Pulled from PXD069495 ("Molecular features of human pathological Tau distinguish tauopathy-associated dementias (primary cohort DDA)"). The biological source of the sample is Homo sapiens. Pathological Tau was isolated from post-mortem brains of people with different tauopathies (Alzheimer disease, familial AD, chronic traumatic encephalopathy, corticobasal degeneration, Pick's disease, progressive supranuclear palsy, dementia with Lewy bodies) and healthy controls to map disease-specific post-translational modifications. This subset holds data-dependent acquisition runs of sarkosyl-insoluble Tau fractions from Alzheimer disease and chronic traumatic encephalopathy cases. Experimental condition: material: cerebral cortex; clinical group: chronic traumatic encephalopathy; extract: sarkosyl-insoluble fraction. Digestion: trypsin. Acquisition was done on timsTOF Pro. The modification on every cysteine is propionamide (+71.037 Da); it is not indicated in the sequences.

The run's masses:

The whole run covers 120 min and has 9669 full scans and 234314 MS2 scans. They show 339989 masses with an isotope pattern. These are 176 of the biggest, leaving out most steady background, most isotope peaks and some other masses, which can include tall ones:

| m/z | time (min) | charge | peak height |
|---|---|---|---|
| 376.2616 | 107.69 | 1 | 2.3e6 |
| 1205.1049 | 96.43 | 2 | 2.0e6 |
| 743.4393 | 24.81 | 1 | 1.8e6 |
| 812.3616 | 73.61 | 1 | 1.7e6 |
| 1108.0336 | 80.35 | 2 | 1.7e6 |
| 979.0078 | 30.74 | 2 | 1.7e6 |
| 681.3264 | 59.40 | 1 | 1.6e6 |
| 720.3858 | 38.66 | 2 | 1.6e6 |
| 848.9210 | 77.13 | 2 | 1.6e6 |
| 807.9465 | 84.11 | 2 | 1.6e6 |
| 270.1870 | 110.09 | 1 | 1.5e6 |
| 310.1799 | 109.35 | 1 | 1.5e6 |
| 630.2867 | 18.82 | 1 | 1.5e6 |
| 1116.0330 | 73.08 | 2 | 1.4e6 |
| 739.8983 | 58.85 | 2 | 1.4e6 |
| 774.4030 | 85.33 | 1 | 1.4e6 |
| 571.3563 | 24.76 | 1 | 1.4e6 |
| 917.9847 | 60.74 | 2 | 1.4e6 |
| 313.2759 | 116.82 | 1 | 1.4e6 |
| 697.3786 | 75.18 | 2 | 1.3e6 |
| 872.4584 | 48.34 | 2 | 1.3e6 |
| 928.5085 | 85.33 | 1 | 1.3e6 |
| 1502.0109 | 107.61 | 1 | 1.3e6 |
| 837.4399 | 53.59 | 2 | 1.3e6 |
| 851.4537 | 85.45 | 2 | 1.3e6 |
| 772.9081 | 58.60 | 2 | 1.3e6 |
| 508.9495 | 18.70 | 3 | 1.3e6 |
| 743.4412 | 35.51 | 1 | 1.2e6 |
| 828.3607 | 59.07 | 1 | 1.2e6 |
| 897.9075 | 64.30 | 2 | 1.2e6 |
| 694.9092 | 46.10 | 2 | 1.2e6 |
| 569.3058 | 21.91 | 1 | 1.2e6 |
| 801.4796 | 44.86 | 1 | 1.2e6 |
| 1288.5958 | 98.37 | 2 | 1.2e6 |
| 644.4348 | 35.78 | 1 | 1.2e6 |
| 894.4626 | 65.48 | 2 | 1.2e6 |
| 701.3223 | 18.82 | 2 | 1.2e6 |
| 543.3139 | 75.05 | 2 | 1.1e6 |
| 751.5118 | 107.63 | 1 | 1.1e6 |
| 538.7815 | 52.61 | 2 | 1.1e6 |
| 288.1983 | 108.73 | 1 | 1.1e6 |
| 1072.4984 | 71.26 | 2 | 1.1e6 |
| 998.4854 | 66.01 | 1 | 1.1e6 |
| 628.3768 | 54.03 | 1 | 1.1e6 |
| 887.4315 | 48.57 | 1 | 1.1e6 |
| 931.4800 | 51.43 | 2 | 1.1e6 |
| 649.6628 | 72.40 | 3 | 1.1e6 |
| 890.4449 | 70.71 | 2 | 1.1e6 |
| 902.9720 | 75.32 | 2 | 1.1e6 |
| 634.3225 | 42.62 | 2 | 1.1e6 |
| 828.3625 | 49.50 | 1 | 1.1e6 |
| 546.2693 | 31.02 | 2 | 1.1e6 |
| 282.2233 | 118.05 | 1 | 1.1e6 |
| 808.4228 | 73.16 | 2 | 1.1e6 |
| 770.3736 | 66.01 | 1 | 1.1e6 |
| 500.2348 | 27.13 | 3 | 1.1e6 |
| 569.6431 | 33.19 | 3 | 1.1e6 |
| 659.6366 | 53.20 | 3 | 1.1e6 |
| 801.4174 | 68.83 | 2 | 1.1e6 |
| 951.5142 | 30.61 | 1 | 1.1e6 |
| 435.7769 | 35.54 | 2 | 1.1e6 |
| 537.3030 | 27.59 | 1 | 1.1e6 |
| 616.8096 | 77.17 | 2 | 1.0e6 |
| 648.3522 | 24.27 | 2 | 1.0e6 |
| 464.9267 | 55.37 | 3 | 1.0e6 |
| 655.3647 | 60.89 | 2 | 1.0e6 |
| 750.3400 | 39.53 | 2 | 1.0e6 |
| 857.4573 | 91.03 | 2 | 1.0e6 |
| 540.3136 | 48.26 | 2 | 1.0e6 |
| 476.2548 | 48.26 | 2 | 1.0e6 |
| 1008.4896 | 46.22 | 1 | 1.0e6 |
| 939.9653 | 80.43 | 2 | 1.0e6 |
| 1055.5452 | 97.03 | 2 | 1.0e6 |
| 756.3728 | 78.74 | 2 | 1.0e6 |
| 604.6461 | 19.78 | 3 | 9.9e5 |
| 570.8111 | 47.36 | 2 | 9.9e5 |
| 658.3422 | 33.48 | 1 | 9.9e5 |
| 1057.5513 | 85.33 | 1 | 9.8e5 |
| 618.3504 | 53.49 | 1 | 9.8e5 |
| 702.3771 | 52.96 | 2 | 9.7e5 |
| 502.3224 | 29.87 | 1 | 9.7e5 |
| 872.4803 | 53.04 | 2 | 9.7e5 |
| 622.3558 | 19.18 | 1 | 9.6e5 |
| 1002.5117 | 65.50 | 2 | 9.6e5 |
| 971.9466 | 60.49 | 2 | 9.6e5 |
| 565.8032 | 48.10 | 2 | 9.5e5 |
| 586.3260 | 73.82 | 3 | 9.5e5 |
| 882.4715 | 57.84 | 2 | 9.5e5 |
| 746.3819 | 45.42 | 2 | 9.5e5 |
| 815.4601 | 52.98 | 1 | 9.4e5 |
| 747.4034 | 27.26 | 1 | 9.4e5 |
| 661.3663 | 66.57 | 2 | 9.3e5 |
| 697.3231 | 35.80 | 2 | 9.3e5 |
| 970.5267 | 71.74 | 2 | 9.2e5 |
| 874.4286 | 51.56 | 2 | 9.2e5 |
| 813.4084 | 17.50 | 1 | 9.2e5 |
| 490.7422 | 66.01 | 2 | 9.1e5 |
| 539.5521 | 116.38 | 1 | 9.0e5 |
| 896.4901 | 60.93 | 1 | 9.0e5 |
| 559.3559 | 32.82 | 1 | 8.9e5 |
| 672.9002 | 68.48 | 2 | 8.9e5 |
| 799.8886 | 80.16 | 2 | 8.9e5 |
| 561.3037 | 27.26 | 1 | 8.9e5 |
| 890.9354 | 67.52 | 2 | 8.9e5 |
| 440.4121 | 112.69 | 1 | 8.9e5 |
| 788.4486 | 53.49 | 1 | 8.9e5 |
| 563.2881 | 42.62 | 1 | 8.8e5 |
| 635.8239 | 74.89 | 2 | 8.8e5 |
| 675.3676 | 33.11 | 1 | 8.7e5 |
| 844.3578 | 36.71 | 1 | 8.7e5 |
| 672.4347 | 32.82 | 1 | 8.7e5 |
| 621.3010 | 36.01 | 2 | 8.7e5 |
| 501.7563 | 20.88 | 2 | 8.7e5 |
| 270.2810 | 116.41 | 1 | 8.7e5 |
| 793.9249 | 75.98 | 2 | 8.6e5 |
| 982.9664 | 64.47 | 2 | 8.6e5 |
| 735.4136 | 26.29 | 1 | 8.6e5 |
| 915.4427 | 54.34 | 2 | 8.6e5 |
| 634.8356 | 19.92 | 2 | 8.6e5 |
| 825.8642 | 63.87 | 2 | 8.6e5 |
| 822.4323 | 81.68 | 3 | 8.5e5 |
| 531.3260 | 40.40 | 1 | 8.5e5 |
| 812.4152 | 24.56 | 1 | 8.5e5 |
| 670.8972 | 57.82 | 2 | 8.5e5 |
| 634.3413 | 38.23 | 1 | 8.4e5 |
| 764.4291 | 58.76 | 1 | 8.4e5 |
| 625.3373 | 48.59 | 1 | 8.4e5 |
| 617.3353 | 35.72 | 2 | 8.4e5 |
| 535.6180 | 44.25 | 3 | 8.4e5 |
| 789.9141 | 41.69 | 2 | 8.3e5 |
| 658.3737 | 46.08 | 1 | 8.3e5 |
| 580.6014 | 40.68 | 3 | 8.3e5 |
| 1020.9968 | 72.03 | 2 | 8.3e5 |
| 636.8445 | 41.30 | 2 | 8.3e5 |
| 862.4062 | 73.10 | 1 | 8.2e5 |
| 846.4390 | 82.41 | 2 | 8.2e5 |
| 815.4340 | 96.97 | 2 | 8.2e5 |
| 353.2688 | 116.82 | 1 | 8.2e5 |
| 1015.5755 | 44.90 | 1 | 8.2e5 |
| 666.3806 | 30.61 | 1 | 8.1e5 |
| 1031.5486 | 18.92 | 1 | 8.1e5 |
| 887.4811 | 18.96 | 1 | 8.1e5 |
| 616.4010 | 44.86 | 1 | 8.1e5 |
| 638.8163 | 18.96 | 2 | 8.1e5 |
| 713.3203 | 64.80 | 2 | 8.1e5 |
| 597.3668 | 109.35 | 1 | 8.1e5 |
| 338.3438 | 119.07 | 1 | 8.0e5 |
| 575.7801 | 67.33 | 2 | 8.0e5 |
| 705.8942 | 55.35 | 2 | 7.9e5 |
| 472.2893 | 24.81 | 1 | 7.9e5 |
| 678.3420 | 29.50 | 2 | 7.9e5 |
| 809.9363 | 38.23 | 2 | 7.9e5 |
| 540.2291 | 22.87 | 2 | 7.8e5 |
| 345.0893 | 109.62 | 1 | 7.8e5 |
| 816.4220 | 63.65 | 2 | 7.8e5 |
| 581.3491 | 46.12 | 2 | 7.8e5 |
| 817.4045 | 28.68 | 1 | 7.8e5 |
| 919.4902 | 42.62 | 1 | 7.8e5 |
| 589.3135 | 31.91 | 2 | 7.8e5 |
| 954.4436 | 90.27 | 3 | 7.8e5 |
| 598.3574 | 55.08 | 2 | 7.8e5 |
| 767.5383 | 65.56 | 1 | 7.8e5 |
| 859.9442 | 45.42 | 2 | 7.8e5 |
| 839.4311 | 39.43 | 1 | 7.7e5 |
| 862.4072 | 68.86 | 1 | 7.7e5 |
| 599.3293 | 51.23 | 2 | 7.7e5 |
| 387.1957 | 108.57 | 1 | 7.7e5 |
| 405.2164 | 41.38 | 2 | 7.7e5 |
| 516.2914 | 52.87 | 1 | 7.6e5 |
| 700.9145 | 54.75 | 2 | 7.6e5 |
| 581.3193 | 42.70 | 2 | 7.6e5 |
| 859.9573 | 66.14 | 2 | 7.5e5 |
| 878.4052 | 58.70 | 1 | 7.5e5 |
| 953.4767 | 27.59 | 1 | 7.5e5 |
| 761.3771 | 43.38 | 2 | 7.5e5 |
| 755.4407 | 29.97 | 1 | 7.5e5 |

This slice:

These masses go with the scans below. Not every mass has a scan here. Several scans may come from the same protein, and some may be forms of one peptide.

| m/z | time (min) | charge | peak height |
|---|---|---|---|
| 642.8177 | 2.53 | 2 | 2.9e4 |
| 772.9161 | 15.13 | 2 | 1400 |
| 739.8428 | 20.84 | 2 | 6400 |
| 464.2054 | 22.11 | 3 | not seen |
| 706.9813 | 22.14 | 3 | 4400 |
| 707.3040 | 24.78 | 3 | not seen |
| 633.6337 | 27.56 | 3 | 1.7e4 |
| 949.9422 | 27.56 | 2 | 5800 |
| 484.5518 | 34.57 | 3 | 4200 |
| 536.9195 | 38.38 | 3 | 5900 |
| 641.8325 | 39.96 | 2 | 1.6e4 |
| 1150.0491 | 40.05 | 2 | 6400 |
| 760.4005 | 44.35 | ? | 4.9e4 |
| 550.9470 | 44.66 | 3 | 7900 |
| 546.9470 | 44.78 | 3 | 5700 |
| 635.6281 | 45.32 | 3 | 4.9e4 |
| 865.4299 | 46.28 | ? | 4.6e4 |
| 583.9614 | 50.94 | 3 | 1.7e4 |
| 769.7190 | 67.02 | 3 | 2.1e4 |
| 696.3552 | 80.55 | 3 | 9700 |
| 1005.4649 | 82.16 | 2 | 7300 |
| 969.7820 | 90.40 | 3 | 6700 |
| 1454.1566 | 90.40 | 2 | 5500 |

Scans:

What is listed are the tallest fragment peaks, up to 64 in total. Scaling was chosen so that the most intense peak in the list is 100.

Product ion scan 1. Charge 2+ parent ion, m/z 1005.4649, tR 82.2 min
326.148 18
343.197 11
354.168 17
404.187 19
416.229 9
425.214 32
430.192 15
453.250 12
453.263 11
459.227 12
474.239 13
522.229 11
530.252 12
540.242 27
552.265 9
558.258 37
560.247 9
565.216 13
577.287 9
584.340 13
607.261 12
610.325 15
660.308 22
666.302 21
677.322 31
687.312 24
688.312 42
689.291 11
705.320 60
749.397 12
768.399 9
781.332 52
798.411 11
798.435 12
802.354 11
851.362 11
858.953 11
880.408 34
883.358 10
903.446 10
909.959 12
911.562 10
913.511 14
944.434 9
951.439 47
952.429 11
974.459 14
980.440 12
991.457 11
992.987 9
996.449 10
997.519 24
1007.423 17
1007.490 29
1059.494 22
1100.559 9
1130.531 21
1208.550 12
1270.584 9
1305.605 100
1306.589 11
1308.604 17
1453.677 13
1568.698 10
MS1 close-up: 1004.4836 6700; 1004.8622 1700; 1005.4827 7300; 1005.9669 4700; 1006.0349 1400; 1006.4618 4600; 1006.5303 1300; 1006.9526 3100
Marked peaks: nothing assigned
Likeliest peptide: none found

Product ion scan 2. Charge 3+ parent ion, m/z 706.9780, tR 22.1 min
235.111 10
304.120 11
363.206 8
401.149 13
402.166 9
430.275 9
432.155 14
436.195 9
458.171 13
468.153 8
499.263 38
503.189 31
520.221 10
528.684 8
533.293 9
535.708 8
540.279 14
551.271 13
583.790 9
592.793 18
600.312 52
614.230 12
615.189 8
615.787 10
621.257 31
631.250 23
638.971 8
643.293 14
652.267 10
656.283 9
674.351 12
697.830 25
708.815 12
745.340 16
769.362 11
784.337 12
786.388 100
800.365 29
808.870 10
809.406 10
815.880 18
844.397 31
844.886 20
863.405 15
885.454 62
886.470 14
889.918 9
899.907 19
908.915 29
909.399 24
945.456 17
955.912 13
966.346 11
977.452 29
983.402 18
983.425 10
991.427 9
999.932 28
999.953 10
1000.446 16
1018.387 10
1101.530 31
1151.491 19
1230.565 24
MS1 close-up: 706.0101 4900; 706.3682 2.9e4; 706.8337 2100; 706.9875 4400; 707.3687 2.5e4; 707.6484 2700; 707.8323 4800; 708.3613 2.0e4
Marked peaks:
  499.263 y4
  600.312 y5 +T
  786.388 y6 +W
  885.454 y7 +V
  1101.530 y9 +SE
  551.271 y9++
  1230.565 y10 +E
  615.787 y10++
  808.870 y14++
  844.397 y15++ +A
  908.915 y16++ +E
  432.155 b3 +CQE
  503.189 b4 +A
  631.250 b5 +Q
  1018.387 b9
  769.362 y6-NH3
  800.365 y14-NH3++
  899.907 y16-H2O++
  614.230 b5-NH3
Likeliest peptide: CQEAQNGSESEVWTHQSK (prob. 0.99)
Source protein: Protein SGT1 homolog (SUGT1, Q9Y2Z0)

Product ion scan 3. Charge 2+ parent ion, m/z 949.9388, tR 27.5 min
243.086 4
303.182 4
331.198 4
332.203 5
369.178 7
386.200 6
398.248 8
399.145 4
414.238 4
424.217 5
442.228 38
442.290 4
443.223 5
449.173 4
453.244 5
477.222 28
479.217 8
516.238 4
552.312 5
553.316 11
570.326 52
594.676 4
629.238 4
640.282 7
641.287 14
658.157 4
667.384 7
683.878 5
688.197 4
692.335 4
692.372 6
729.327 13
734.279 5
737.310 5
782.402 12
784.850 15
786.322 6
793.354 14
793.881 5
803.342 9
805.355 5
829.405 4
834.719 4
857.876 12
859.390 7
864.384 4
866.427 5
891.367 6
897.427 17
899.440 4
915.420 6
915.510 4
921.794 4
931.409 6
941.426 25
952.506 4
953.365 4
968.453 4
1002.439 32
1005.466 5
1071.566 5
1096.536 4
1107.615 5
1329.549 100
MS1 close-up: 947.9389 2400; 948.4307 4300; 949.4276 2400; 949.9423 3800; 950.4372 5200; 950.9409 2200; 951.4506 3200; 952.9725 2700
Marked peaks:
  303.182 y2 +QR
  477.222 y3 +C
  640.282 y4 +Y
  803.342 y5 +Y
  931.409 y6 +Q
  1002.439 y7 +A
  1329.549 y10 +PDD
  729.327 y11++ +K
  793.354 y12++ +Q
  857.876 y13++ +E
  442.228 b4
  570.326 b5 +K
  667.384 b6 +P
  782.402 b7 +D
  897.427 b8 +D
  968.453 b9 +A
  1096.536 b10 +Q
  786.322 y5-NH3
  784.850 y12-NH3++
  424.217 b4-H2O
  552.312 b5-H2O
  941.426 p-NH3++
  386.200 internal-EQK
  629.238 internal-QYYC
Likeliest peptide: ALEQKPDDAQYYCQR (prob. 0.99)
Source protein: Protein SGT1 homolog (SUGT1, Q9Y2Z0)

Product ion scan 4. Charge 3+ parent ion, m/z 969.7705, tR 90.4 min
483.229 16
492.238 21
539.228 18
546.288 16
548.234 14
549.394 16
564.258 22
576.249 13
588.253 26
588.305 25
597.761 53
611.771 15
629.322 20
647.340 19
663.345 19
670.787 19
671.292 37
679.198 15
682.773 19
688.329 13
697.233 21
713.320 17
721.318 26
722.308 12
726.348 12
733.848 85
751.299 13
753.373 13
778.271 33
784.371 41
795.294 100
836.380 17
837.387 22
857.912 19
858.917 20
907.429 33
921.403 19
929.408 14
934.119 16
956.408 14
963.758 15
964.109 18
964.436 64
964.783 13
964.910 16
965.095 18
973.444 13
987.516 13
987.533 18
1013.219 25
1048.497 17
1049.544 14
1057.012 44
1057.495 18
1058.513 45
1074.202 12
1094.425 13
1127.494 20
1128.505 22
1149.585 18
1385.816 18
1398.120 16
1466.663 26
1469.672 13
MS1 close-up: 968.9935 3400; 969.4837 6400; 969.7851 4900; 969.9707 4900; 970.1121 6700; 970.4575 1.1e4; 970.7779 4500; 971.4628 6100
Marked peaks:
  492.238 y4
  836.380 y7 +CGL
  907.429 y8 +A
  964.436 y9 +G
  1127.494 y10 +Y
  564.258 y10++
  1466.663 y13 +PLE
  733.848 y13++
  784.371 y14++ +T
  857.912 y15++ +F
  1057.012 y19++
  795.294 b6
  1094.425 b9 +PTT
  1048.497 y19-NH3++
  679.198 b5-NH3
  778.271 b6-NH3
  963.758 p-H2O+++
  964.109 p-NH3+++
  546.288 internal-PTTVF
  647.340 internal-PTTVFT
  1128.505 y10 isotope
Likeliest peptide: CDYENVPTTVFTPLEYGACGLSEEK (prob. 0.90)
Source protein: Thioredoxin reductase 1, cytoplasmic (TXNRD1, Q16881)

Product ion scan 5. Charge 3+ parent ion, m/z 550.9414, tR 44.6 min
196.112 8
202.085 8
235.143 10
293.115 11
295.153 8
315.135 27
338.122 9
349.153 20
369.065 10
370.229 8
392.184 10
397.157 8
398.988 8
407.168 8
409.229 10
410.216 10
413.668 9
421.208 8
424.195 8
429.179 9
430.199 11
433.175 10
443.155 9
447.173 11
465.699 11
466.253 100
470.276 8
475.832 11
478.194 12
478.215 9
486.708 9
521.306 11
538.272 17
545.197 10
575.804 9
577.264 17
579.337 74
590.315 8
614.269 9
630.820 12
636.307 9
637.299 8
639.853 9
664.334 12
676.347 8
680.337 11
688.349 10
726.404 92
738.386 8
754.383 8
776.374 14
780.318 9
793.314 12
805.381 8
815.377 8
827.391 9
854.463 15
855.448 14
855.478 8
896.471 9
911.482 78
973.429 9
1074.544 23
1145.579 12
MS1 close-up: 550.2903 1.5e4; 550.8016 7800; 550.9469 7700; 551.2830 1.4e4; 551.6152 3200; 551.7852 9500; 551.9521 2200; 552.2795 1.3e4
Marked peaks:
  409.229 y3 +PHR
  466.253 y4 +G
  579.337 y5 +I
  726.404 y6 +F
  854.463 y7 +Q
  911.482 y8 +G
  1074.544 y9 +Y
  1145.579 y10 +A
  776.374 y13++ +YEN
  392.184 b3 +VYE
  577.264 b5 +NA
  295.153 y2-NH3
  780.318 b7-NH3
  235.143 a2
  293.115 internal-YE
  349.153 internal-NAY
  478.194 internal-YENA
Likeliest peptide: VYENAYGQFIGPHR (prob. 0.99)
Source protein: Thioredoxin reductase 1, cytoplasmic (TXNRD1, Q16881)

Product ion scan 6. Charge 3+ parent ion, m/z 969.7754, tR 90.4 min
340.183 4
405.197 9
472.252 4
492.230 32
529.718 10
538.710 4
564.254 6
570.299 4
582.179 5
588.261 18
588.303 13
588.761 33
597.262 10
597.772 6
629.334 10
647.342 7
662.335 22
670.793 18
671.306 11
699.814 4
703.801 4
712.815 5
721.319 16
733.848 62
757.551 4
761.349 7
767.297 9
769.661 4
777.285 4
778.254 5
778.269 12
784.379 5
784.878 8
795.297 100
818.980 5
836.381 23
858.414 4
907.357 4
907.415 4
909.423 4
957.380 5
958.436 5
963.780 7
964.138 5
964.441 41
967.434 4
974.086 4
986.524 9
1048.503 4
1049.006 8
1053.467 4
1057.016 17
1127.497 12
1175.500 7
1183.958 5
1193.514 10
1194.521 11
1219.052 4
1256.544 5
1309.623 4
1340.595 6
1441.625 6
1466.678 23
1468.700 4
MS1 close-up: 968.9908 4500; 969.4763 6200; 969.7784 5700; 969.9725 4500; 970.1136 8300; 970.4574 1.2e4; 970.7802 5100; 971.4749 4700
The same precursor as scan 4 and at about the same time. The peaks in common include scan 4's y8, y9, y10, y10++, y13, y13++, y14++ and y19++.
Marked peaks:
  405.197 y3 +EEK
  492.230 y4 +S
  662.335 y6 +GL
  836.381 y7 +C
  907.415 y8 +A
  964.441 y9 +G
  1127.497 y10 +Y
  564.254 y10++
  1256.544 y11 +E
  1466.678 y13 +PL
  733.848 y13++
  784.379 y14++ +T
  1057.016 y19++
  1309.623 y23++
  582.179 b4
  795.297 b6 +NV
  1193.514 b10
  1340.595 b11 +F
  1441.625 b12 +T
  1048.503 y19-NH3++
  777.285 b6-H2O
  778.269 b6-NH3
  1175.500 b10-H2O
  767.297 a6
  963.780 p-H2O+++
  340.183 internal-PLE
  647.342 internal-PTTVFT
  784.878 y14++ isotope
  1049.006 y19-NH3++ isotope
  1194.521 b10 isotope
Likeliest peptide: CDYENVPTTVFTPLEYGACGLSEEK (prob. 0.99)
Source protein: Thioredoxin reductase 1, cytoplasmic (TXNRD1, Q16881)

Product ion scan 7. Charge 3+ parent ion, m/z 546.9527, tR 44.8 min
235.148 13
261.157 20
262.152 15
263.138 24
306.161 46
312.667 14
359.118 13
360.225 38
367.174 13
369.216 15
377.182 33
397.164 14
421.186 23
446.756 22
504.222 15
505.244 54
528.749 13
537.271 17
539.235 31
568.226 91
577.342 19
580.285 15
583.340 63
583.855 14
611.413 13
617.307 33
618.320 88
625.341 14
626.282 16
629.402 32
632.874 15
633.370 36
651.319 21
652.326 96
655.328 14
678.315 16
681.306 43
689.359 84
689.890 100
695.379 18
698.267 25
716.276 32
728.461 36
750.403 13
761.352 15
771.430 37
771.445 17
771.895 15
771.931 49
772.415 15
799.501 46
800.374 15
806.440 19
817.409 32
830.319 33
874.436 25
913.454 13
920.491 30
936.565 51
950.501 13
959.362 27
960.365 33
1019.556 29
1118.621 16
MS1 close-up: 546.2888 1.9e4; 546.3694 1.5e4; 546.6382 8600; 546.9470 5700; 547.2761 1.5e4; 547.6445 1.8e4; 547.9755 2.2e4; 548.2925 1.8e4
Marked peaks:
  262.152 y2 +SR
  377.182 y3 +D
  505.244 y4 +Q
  618.320 y5 +L
  689.359 y6 +A
  817.409 y7 +Q
  874.436 y8 +G
  397.164 b3 +MHQ
  539.235 b5 +AA
  652.326 b6 +L
  950.501 b9 +LGQ
  800.374 y7-NH3
Likeliest peptide: MHQAALLGQALQDSR (prob. 0.99)
Source protein: Thioredoxin reductase 1, cytoplasmic (TXNRD1, Q16881)

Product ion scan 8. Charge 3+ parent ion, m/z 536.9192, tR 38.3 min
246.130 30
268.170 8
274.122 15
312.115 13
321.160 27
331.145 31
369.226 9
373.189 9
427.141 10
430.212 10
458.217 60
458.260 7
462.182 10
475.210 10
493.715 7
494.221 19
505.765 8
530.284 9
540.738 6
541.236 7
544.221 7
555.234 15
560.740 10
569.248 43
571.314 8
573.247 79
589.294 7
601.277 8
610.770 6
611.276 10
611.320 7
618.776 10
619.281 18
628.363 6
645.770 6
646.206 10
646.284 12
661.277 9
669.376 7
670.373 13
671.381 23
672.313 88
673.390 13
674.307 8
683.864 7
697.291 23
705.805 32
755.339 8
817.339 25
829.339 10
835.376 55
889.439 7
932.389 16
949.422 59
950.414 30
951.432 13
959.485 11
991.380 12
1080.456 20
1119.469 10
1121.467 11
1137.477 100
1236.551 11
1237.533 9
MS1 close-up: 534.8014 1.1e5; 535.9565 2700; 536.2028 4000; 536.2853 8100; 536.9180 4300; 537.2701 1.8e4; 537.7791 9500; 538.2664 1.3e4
Marked peaks:
  321.160 y2 +CK
  458.217 y3 +H
  573.247 y4 +D
  672.313 y5 +V
  835.376 y6 +Y
  949.422 y7 +N
  475.210 y7++
  1080.456 y8 +M
  540.738 y8++
  1137.477 y9 +G
  569.248 y9++
  1236.551 y10 +V
  618.776 y10++
  705.805 y11++ +C
  755.339 y12++ +V
  373.189 b3 +VVC
  555.234 y4-H2O
  932.389 y7-NH3
  1119.469 y9-H2O
  560.740 y9-NH3++
  697.291 y11-NH3++
  274.122 internal-VC
  312.115 internal-HC
  331.145 internal-CVG
  427.141 internal-DHC
  430.212 internal-VCVG
  462.182 internal-CVGM
  541.236 y8++ isotope
Likeliest peptide: VVCVGMNYVDHCK (prob. 0.99)
Source protein: Oxaloacetate tautomerase FAHD2A, mitochondrial (FAHD2A, Q96GK7) (or a close relative)

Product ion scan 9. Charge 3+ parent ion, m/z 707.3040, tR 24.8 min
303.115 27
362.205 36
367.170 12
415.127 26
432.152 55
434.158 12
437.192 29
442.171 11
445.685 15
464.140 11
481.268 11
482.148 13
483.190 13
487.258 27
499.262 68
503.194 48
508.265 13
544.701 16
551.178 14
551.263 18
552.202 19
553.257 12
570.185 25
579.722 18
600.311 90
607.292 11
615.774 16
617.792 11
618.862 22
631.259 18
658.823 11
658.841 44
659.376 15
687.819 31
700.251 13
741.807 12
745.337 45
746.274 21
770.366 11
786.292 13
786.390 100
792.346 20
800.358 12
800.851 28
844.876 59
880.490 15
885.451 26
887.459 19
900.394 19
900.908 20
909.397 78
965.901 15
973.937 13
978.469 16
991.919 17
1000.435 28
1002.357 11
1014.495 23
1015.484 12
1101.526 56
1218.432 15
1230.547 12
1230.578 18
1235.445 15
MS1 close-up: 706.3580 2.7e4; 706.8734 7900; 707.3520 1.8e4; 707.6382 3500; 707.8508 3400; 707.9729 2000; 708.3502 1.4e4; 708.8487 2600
Relative to scan 2, this peptide measures about 0.98 Da heavier. The peaks in common include scan 2's b5, y4, y5, y6, y7, y9, y9++ and y10. Shifted by that mass, divided by the ion's charge: scan 2's y15++ to 844.876, y16++ to 909.397.
Marked peaks:
  362.205 y3 +QSK
  499.262 y4 +H
  600.311 y5 +T
  786.390 y6 +W
  885.451 y7 +V
  1014.495 y8 +E
  1101.526 y9 +S
  551.263 y9++
  1230.578 y10 +E
  687.819 y12++ +GS
  745.337 y13++ +N[Deamidated]
  844.876 y15++ +AQ
  909.397 y16++ +E
  303.115 b2 +CQ
  432.152 b3 +E
  503.194 b4 +A
  631.259 b5 +Q
  746.274 b6 +N[Deamidated]
  1235.445 b11
  800.358 y14-H2O++
  800.851 y14-NH3++
  900.394 y16-H2O++
  415.127 b3-NH3
  1002.357 b9-NH3
  1218.432 b11-NH3
  367.170 internal-THQ
Likeliest peptide: CQEAQN[Deamidated]GSESEVWTHQSK (prob. 0.99)
Source protein: Protein SGT1 homolog (SUGT1, Q9Y2Z0)

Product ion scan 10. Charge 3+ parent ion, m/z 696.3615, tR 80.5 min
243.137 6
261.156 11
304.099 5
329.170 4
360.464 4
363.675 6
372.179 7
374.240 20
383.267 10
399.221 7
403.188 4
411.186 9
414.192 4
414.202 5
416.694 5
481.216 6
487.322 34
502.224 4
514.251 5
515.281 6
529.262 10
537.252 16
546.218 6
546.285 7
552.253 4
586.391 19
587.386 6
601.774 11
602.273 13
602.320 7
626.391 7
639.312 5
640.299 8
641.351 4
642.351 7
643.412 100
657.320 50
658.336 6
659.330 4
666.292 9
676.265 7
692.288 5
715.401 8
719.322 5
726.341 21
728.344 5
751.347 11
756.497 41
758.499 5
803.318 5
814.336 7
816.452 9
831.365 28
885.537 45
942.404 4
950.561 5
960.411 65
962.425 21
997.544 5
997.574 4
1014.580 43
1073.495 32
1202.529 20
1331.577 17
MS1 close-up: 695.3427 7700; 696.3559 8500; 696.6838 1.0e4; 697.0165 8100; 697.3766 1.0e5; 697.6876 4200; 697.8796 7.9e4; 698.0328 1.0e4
Marked peaks:
  261.156 y2 +NK
  374.240 y3 +I
  487.322 y4 +I
  586.391 y5 +V
  643.412 y6 +G
  756.497 y7 +L
  885.537 y8 +E
  1014.580 y9 +E
  529.262 b5
  657.320 b6 +Q
  831.365 b7 +C
  960.411 b8 +E
  1073.495 b9 +I
  537.252 b9++
  1202.529 b10 +E
  601.774 b10++
  1331.577 b11 +E
  666.292 b11++
  751.347 b13++ +LG
  626.391 y6-NH3
  997.544 y9-NH3
  639.312 b6-H2O
  640.299 b6-NH3
  814.336 b7-NH3
  942.404 b8-H2O
  304.099 internal-CE
  372.179 internal-EIE
  383.267 internal-LGVI
  399.221 internal-ELGV
  602.273 b10++ isotope
Likeliest peptide: KGDEVQCEIEELGVIINK (prob. 0.99)
Source protein: Oxaloacetate tautomerase FAHD2A, mitochondrial (FAHD2A, Q96GK7) (or a close relative)

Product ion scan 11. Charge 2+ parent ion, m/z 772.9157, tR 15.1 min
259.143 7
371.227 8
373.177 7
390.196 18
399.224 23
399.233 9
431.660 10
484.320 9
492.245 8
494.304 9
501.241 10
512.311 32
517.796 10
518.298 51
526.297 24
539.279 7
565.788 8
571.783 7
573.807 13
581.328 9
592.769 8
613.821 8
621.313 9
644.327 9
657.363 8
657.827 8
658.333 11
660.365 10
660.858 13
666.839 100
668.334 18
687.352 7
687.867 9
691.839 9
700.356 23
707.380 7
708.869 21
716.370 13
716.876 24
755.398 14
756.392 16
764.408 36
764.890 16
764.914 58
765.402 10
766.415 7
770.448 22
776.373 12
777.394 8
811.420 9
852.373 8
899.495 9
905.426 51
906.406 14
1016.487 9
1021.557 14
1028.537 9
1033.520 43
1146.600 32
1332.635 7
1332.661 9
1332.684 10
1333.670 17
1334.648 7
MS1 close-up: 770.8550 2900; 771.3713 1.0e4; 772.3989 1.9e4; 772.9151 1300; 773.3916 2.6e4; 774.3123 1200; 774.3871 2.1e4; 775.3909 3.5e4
Marked peaks:
  390.196 y3 +NEK
  518.298 y4 +K
  776.373 y6 +EE
  905.426 y7 +E
  1033.520 y8 +K
  1146.600 y9 +I
  573.807 y9++
  1332.661 y11 +GE
  666.839 y11++
  716.370 y12++ +V
  399.224 b4
  512.311 b5 +I
  373.177 y3-NH3
  1016.487 y8-NH3
  657.827 y11-H2O++
  658.333 y11-NH3++
  494.304 b5-H2O
  371.227 a4
  764.408 p-NH3++
  764.914 p-NH3++ isotope
Likeliest peptide: LVGEIKEEEKNEK (prob. 0.99)
Source protein: Protein SGT1 homolog (SUGT1, Q9Y2Z0)

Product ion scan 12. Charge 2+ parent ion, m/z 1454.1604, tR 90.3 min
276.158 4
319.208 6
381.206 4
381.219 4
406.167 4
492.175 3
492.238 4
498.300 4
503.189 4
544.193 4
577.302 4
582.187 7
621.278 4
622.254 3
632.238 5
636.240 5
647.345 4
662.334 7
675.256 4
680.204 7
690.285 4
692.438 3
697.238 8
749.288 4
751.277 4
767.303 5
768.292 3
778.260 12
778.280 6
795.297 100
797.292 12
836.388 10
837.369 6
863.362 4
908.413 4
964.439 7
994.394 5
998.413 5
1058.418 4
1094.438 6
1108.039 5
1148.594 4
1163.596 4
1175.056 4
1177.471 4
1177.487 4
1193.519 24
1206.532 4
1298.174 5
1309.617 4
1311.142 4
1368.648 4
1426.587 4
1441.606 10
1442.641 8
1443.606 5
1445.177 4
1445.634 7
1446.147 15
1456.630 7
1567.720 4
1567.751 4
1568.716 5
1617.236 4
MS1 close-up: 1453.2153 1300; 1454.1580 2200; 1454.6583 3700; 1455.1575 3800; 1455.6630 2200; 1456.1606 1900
Same neutral mass as scan 6, in a different charge state and at about the same time. The peaks in common include scan 6's b6, b10, b12, y4, y6, y7, y9 and y23++.
Marked peaks:
  276.158 y2 +EK
  492.238 y4 +SE
  662.334 y6 +GL
  836.388 y7 +C
  964.439 y9 +GA
  1567.720 y14
  1309.617 y23++
  582.187 b4
  795.297 b6 +NV
  1094.438 b9 +PTT
  1193.519 b10 +V
  1441.606 b12 +FT
  778.280 b6-NH3
  767.303 a6
  1445.177 p-H2O++
  1445.634 p-NH3++
  1446.147 p-NH3++ isotope
  1568.716 y14 isotope
Likeliest peptide: CDYENVPTTVFTPLEYGACGLSEEK (prob. 0.99)
Source protein: Thioredoxin reductase 1, cytoplasmic (TXNRD1, Q16881)

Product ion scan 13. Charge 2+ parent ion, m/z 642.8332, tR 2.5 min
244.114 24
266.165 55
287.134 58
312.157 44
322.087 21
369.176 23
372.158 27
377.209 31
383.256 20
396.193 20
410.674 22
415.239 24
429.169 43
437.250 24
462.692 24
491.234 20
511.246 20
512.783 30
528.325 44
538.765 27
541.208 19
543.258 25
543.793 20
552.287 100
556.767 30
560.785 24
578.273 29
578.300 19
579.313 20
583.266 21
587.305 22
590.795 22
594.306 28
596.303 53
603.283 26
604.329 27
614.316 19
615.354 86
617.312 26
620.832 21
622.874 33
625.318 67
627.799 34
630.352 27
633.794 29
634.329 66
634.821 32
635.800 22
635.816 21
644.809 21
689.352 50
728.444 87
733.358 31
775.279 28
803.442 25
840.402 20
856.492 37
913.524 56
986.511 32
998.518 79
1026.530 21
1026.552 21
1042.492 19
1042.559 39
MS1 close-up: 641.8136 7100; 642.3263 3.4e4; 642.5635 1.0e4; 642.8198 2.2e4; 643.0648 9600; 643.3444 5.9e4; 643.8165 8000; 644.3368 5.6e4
Marked peaks:
  528.325 y5
  615.354 y6 +S
  728.444 y7 +I
  856.492 y8 +Q
  913.524 y9 +G
  1042.559 y10 +E
  372.158 b3 +NQE
  429.169 b4 +G
  512.783 y10-H2O++
  560.785 b11-H2O++
  634.329 p-NH3++
Likeliest peptide: NQEGQISGARPK (prob. 0.99)
Source protein: BTB/POZ domain-containing protein 8 (BTBD8, Q5XKL5)

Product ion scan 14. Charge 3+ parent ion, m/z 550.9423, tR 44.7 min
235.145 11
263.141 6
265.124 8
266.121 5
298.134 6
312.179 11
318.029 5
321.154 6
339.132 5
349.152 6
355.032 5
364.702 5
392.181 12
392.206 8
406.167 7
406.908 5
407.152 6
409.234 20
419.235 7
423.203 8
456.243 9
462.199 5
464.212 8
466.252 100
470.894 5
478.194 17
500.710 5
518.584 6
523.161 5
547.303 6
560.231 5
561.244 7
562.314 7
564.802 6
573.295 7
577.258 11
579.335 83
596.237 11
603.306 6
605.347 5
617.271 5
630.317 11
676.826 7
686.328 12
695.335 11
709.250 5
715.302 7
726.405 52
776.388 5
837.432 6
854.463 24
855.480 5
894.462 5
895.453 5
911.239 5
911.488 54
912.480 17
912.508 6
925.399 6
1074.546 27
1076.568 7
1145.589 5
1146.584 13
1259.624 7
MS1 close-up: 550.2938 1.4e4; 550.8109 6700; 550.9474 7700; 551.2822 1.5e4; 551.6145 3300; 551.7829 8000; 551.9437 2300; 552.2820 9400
The same precursor as scan 5 and at about the same time. Recurring here: scan 5's y3, y4, y5, y6, y7, y8, y9 and y10.
Marked peaks:
  312.179 y2 +HR
  409.234 y3 +P
  466.252 y4 +G
  579.335 y5 +I
  726.405 y6 +F
  854.463 y7 +Q
  911.488 y8 +G
  456.243 y8++
  1074.546 y9 +Y
  1145.589 y10 +A
  573.295 y10++
  1259.624 y11 +N
  630.317 y11++
  263.141 b2 +VY
  392.181 b3 +E
  577.258 b5 +NA
  925.399 b8 +YGQ
  392.206 y3-NH3
  562.314 y5-NH3
  837.432 y7-NH3
  894.462 y8-NH3
  686.328 y12-NH3++
  560.231 b5-NH3
  235.145 a2
  349.152 internal-NAY
  478.194 internal-YENA
Likeliest peptide: VYENAYGQFIGPHR (prob. 0.99)
Source protein: Thioredoxin reductase 1, cytoplasmic (TXNRD1, Q16881)

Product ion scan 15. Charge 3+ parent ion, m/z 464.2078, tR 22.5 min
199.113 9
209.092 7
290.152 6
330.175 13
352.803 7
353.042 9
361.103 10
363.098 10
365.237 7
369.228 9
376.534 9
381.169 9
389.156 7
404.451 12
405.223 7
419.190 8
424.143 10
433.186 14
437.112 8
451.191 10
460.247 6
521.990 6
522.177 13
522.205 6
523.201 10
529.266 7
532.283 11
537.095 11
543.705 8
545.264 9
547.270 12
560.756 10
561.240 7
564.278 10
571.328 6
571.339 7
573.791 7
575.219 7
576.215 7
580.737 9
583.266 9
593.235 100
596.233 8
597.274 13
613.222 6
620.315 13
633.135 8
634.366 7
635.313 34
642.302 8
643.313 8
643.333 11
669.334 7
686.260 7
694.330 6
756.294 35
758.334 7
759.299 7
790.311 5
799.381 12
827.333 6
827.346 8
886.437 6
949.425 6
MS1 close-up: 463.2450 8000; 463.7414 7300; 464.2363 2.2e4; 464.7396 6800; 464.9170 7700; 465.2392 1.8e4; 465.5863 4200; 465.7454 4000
Marked peaks:
  290.152 y2 +DR
  419.190 y3 +E
  593.235 y4 +C
  756.294 y5 +Y
  827.333 y6 +A
  451.191 b4
  564.278 b5 +L
  635.313 b6 +A
  575.219 y4-H2O
  576.215 y4-NH3
  433.186 b4-H2O
Likeliest peptide: EHPSLAYCEDR (prob. 0.99)
Source protein: FERM domain-containing protein 4A (FRMD4A, Q9P2Q2) (or a close relative)

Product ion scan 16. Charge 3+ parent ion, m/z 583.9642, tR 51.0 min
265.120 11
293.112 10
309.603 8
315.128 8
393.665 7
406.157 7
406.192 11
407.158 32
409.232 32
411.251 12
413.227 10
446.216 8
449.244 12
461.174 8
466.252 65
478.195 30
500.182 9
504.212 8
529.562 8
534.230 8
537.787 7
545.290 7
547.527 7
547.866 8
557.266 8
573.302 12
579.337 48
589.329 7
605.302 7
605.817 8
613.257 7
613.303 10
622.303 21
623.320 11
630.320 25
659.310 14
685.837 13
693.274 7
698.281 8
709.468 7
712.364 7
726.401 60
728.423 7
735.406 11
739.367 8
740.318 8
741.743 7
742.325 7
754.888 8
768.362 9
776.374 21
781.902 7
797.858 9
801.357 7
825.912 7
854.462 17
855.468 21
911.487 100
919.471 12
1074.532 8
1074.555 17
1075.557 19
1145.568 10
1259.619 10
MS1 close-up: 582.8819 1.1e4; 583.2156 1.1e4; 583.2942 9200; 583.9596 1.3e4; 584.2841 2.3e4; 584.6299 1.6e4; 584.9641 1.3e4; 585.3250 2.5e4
Relative to scan 14, the neutral mass is about 99.07 Da heavier. The peaks in common include scan 14's y6, y7, y8, y9, y10, y10++, y11 and y11++.
Marked peaks:
  409.232 y3 +PHR
  466.252 y4 +G
  579.337 y5 +I
  726.401 y6 +F
  854.462 y7 +Q
  911.487 y8 +G
  1074.555 y9 +Y
  537.787 y9++
  1145.568 y10 +A
  573.302 y10++
  1259.619 y11 +N
  630.320 y11++
  776.374 y13++ +YE
  825.912 y14++ +V
  605.302 b5
  685.837 y12-H2O++
  659.310 b6-NH3
  265.120 internal-YE-CO
  293.112 internal-YE
  407.158 internal-YEN
  478.195 internal-YENA
  1075.557 y9 isotope
Likeliest peptide: VVYENAYGQFIGPHR (prob. 0.99)
Source protein: Thioredoxin reductase 1, cytoplasmic (TXNRD1, Q16881)

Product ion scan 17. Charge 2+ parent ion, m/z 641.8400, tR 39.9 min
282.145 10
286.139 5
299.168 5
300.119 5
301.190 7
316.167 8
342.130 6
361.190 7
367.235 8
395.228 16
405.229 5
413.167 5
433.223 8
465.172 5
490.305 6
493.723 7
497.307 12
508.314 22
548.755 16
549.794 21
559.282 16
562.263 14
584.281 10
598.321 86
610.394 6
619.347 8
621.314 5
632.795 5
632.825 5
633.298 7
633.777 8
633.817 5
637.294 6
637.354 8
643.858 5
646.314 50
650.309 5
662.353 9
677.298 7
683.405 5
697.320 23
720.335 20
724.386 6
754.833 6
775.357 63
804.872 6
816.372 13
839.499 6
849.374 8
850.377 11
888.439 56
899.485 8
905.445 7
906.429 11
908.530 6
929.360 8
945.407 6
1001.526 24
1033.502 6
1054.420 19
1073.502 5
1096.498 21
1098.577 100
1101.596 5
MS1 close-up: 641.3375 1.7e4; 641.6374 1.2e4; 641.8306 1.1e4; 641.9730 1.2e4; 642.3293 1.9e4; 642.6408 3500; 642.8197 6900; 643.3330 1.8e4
Marked peaks:
  559.282 y5
  646.314 y6 +S
  775.357 y7 +E
  888.439 y8 +L
  1001.526 y9 +L
  1098.577 y10 +P
  549.794 y10++
  598.321 y11++ +P
  282.145 b3 +SPP
  395.228 b4 +L
  508.314 b5 +L
  637.354 b6 +E
  724.386 b7 +S
  490.305 b5-H2O
  619.347 b6-H2O
  367.235 a4
  632.825 p-H2O++
  300.119 internal-SPD
Likeliest peptide: SPPLLESPDATR (prob. 0.99)
Source protein: Sorting nexin-17 (SNX17, Q15036)

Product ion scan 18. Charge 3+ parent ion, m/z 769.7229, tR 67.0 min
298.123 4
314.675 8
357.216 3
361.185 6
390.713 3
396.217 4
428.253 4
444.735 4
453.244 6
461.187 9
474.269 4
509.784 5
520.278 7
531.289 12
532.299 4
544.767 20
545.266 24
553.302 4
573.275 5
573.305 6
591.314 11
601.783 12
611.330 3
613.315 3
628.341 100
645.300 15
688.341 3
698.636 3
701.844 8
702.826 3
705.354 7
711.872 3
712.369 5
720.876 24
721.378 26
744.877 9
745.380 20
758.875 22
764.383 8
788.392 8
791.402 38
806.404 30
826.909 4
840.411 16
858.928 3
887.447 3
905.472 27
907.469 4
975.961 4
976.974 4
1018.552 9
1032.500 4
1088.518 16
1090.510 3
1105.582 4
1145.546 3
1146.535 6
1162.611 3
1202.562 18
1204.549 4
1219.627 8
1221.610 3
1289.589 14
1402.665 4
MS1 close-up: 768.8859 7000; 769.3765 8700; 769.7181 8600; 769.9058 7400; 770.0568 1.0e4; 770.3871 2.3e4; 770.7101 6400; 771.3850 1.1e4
Marked peaks: nothing assigned
Likeliest peptide: unassigned

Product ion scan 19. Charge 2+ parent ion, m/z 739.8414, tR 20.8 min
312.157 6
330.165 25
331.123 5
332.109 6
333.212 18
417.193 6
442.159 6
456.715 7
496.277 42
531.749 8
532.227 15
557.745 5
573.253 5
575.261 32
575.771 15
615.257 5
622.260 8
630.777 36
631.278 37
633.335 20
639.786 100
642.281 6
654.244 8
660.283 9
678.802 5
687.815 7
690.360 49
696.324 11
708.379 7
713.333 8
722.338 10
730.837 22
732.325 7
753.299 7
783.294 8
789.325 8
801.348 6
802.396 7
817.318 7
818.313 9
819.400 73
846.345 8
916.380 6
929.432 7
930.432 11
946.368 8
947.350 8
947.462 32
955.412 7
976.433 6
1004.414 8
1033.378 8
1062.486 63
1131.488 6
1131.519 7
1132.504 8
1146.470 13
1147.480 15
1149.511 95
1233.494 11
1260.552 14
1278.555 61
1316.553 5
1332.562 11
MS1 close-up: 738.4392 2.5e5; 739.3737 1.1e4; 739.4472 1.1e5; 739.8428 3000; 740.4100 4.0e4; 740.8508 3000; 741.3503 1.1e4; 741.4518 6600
Marked peaks:
  333.212 y3 +SVK
  496.277 y4 +Y
  633.335 y5 +H
  690.360 y6 +G
  819.400 y7 +E
  947.462 y8 +Q
  1062.486 y9 +D
  531.749 y9++
  1149.511 y10 +S
  575.261 y10++
  1278.555 y11 +E
  639.786 y11++
  696.324 y12++ +L
  330.165 b3 +SLE
  417.193 b4 +S
  532.227 b5 +D
  660.283 b6 +Q
  789.325 b7 +E
  846.345 b8 +G
  1146.470 b10 +HY
  1233.494 b11 +S
  1332.562 b12 +V
  929.432 y8-H2O
  930.432 y8-NH3
  1131.519 y10-H2O
  1132.504 y10-NH3
  1260.552 y11-H2O
  630.777 y11-H2O++
  631.278 y11-NH3++
  687.815 y12-NH3++
  312.157 b3-H2O
  642.281 b6-H2O
  730.837 p-H2O++
  331.123 internal-SDQ
  332.109 internal-ESD
  1147.480 b10 isotope
Likeliest peptide: SLESDQEGHYSVK (prob. 0.99)
Source protein: FERM domain-containing protein 4A (FRMD4A, Q9P2Q2)

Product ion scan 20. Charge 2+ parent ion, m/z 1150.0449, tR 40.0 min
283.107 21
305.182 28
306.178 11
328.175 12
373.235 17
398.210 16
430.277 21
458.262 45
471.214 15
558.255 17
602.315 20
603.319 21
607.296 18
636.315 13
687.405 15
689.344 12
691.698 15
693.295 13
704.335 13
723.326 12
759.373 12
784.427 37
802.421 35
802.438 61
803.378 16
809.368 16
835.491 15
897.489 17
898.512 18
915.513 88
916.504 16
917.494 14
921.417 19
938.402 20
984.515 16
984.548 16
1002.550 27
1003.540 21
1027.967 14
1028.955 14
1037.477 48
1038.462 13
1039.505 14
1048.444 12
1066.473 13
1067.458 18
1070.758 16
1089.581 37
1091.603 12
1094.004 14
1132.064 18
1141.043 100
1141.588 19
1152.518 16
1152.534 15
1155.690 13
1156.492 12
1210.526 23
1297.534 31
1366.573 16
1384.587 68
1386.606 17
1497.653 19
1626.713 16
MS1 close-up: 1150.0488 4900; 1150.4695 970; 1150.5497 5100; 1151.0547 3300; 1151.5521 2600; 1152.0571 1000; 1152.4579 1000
Marked peaks:
  305.182 y3 +SAK
  607.296 y6 +SSQ
  809.368 y8 +SD
  938.402 y9 +E
  1066.473 y10 +Q
  1210.526 y12 +GS
  1297.534 y13 +S
  1384.587 y14 +S
  1497.653 y15 +L
  921.417 y19++
  458.262 b5
  602.315 b7 +SG
  689.344 b8 +S
  802.438 b9 +L
  915.513 b10 +L
  1002.550 b11 +S
  1089.581 b12 +S
  1048.444 y10-H2O
  1366.573 y14-H2O
  1027.967 y22-H2O++
  784.427 b9-H2O
  897.489 b10-H2O
  984.548 b11-H2O
  1141.043 p-H2O++
Likeliest peptide: IISGSSGSLLSSGSQESDSSQSAK (prob. 0.99)
Source protein: FERM domain-containing protein 4A (FRMD4A, Q9P2Q2)

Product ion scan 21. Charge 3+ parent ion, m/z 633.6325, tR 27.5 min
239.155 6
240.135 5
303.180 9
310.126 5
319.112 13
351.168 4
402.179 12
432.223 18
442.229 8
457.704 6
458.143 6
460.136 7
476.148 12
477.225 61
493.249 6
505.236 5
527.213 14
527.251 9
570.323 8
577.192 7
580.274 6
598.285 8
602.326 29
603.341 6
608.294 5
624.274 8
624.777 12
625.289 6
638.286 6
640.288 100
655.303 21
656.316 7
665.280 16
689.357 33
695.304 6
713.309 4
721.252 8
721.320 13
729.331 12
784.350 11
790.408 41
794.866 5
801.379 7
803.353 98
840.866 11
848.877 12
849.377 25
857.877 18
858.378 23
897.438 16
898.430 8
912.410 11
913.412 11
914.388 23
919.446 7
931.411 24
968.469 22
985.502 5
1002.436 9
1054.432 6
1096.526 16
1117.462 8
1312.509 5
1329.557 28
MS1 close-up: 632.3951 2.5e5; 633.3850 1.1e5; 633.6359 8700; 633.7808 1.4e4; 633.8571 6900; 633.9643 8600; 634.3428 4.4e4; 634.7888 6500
The same neutral mass as scan 3, in a different charge state and at about the same time. Shared peaks include that scan's y3, y4, y5, y6, y7, y10, y11++ and y13++.
Marked peaks:
  303.180 y2 +QR
  477.225 y3 +C
  640.288 y4 +Y
  803.353 y5 +Y
  402.179 y5++
  931.411 y6 +Q
  1002.436 y7 +A
  1117.462 y8 +D
  1329.557 y10 +PD
  665.280 y10++
  729.331 y11++ +K
  857.877 y13++ +EQ
  442.229 b4
  570.323 b5 +K
  897.438 b8 +PDD
  968.469 b9 +A
  1096.526 b10 +Q
  914.388 y6-NH3
  784.350 y12-H2O++
  848.877 y13-H2O++
  527.213 internal-PDDAQ
  849.377 y13-H2O++ isotope
  858.378 y13++ isotope
Likeliest peptide: ALEQKPDDAQYYCQR (prob. 0.99)
Source protein: Protein SGT1 homolog (SUGT1, Q9Y2Z0)

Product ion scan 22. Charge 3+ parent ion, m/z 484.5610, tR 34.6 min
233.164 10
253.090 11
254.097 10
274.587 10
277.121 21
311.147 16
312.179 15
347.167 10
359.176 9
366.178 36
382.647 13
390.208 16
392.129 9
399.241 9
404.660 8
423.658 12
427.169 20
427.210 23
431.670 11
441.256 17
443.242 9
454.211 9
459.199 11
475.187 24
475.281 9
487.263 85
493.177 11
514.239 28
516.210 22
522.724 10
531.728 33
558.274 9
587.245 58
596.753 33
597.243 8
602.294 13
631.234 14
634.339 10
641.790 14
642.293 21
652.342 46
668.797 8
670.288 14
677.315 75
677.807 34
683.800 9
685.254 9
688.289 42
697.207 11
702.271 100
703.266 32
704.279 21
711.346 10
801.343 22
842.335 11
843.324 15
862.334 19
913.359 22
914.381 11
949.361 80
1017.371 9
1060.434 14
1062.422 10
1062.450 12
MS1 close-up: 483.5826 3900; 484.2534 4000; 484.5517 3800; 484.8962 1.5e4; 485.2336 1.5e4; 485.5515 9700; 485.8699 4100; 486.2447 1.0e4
Marked peaks:
  312.179 y2 +HR
  427.210 y3 +D
  514.239 y4 +S
  688.289 y5 +C
  862.334 y6 +C
  431.670 y6++
  949.361 y7 +S
  475.187 y7++
  1062.450 y8 +I
  531.728 y8++
  390.208 b3 +IFE
  522.724 y8-H2O++
  587.245 y9-H2O++
  233.164 a2
Likeliest peptide: IFEISCCSDHR (prob. 0.90)
Source protein: Sialate O-acetylesterase (SIAE, Q9HAT2)

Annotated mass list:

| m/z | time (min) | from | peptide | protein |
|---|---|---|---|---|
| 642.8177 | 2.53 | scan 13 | NQEGQISGARPK | BTBD8 |
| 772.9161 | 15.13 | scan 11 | LVGEIKEEEKNEK | SUGT1 |
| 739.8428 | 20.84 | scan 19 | SLESDQEGHYSVK | FRMD4A |
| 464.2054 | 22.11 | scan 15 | EHPSLAYCEDR | FRMD4A (or a close relative) |
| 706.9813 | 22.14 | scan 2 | CQEAQNGSESEVWTHQSK | SUGT1 |
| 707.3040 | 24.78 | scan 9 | CQEAQN[Deamidated]GSESEVWTHQSK | SUGT1 |
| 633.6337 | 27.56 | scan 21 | ALEQKPDDAQYYCQR | SUGT1 |
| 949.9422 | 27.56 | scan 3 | ALEQKPDDAQYYCQR | SUGT1 |
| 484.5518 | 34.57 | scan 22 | IFEISCCSDHR | SIAE |
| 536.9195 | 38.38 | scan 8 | VVCVGMNYVDHCK | FAHD2A (or a close relative) |
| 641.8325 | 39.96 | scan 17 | SPPLLESPDATR | SNX17 |
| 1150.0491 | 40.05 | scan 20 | IISGSSGSLLSSGSQESDSSQSAK | FRMD4A |
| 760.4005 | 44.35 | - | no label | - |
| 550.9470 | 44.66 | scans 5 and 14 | VYENAYGQFIGPHR | TXNRD1 |
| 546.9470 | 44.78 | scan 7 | MHQAALLGQALQDSR | TXNRD1 |
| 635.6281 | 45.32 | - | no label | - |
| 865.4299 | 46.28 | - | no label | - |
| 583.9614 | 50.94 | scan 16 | VVYENAYGQFIGPHR | TXNRD1 |
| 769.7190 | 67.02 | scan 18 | no label | - |
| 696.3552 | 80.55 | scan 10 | KGDEVQCEIEELGVIINK | FAHD2A (or a close relative) |
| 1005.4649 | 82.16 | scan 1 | no label | - |
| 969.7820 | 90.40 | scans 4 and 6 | CDYENVPTTVFTPLEYGACGLSEEK | TXNRD1 |
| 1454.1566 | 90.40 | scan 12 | CDYENVPTTVFTPLEYGACGLSEEK | TXNRD1 |

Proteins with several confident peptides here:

- Scans 2, 3, 9, 11 and 21: 3 peptides of Protein SGT1 homolog (SUGT1, Q9Y2Z0). These scans cover residues 37-51, 154-171 and 290-302 of its 365 residues.
- Scans 4, 5, 6, 7, 12, 14 and 16: 4 peptides of Thioredoxin reductase 1, cytoplasmic (TXNRD1, Q16881). These scans cover residues 220-234, 275-289 and 515-539 of its 649 residues.
- Scans 8 and 10: 2 peptides of Oxaloacetate tautomerase FAHD2A, mitochondrial (FAHD2A, Q96GK7). These scans cover residues 108-120 and 295-312 of its 314 residues. Each could also come from a close relative.
- Scans 15, 19 and 20: 3 peptides of FERM domain-containing protein 4A (FRMD4A, Q9P2Q2). These scans cover residues 176-186, 361-384 and 852-864 of its 1039 residues. 1 of the peptides could also come from a close relative.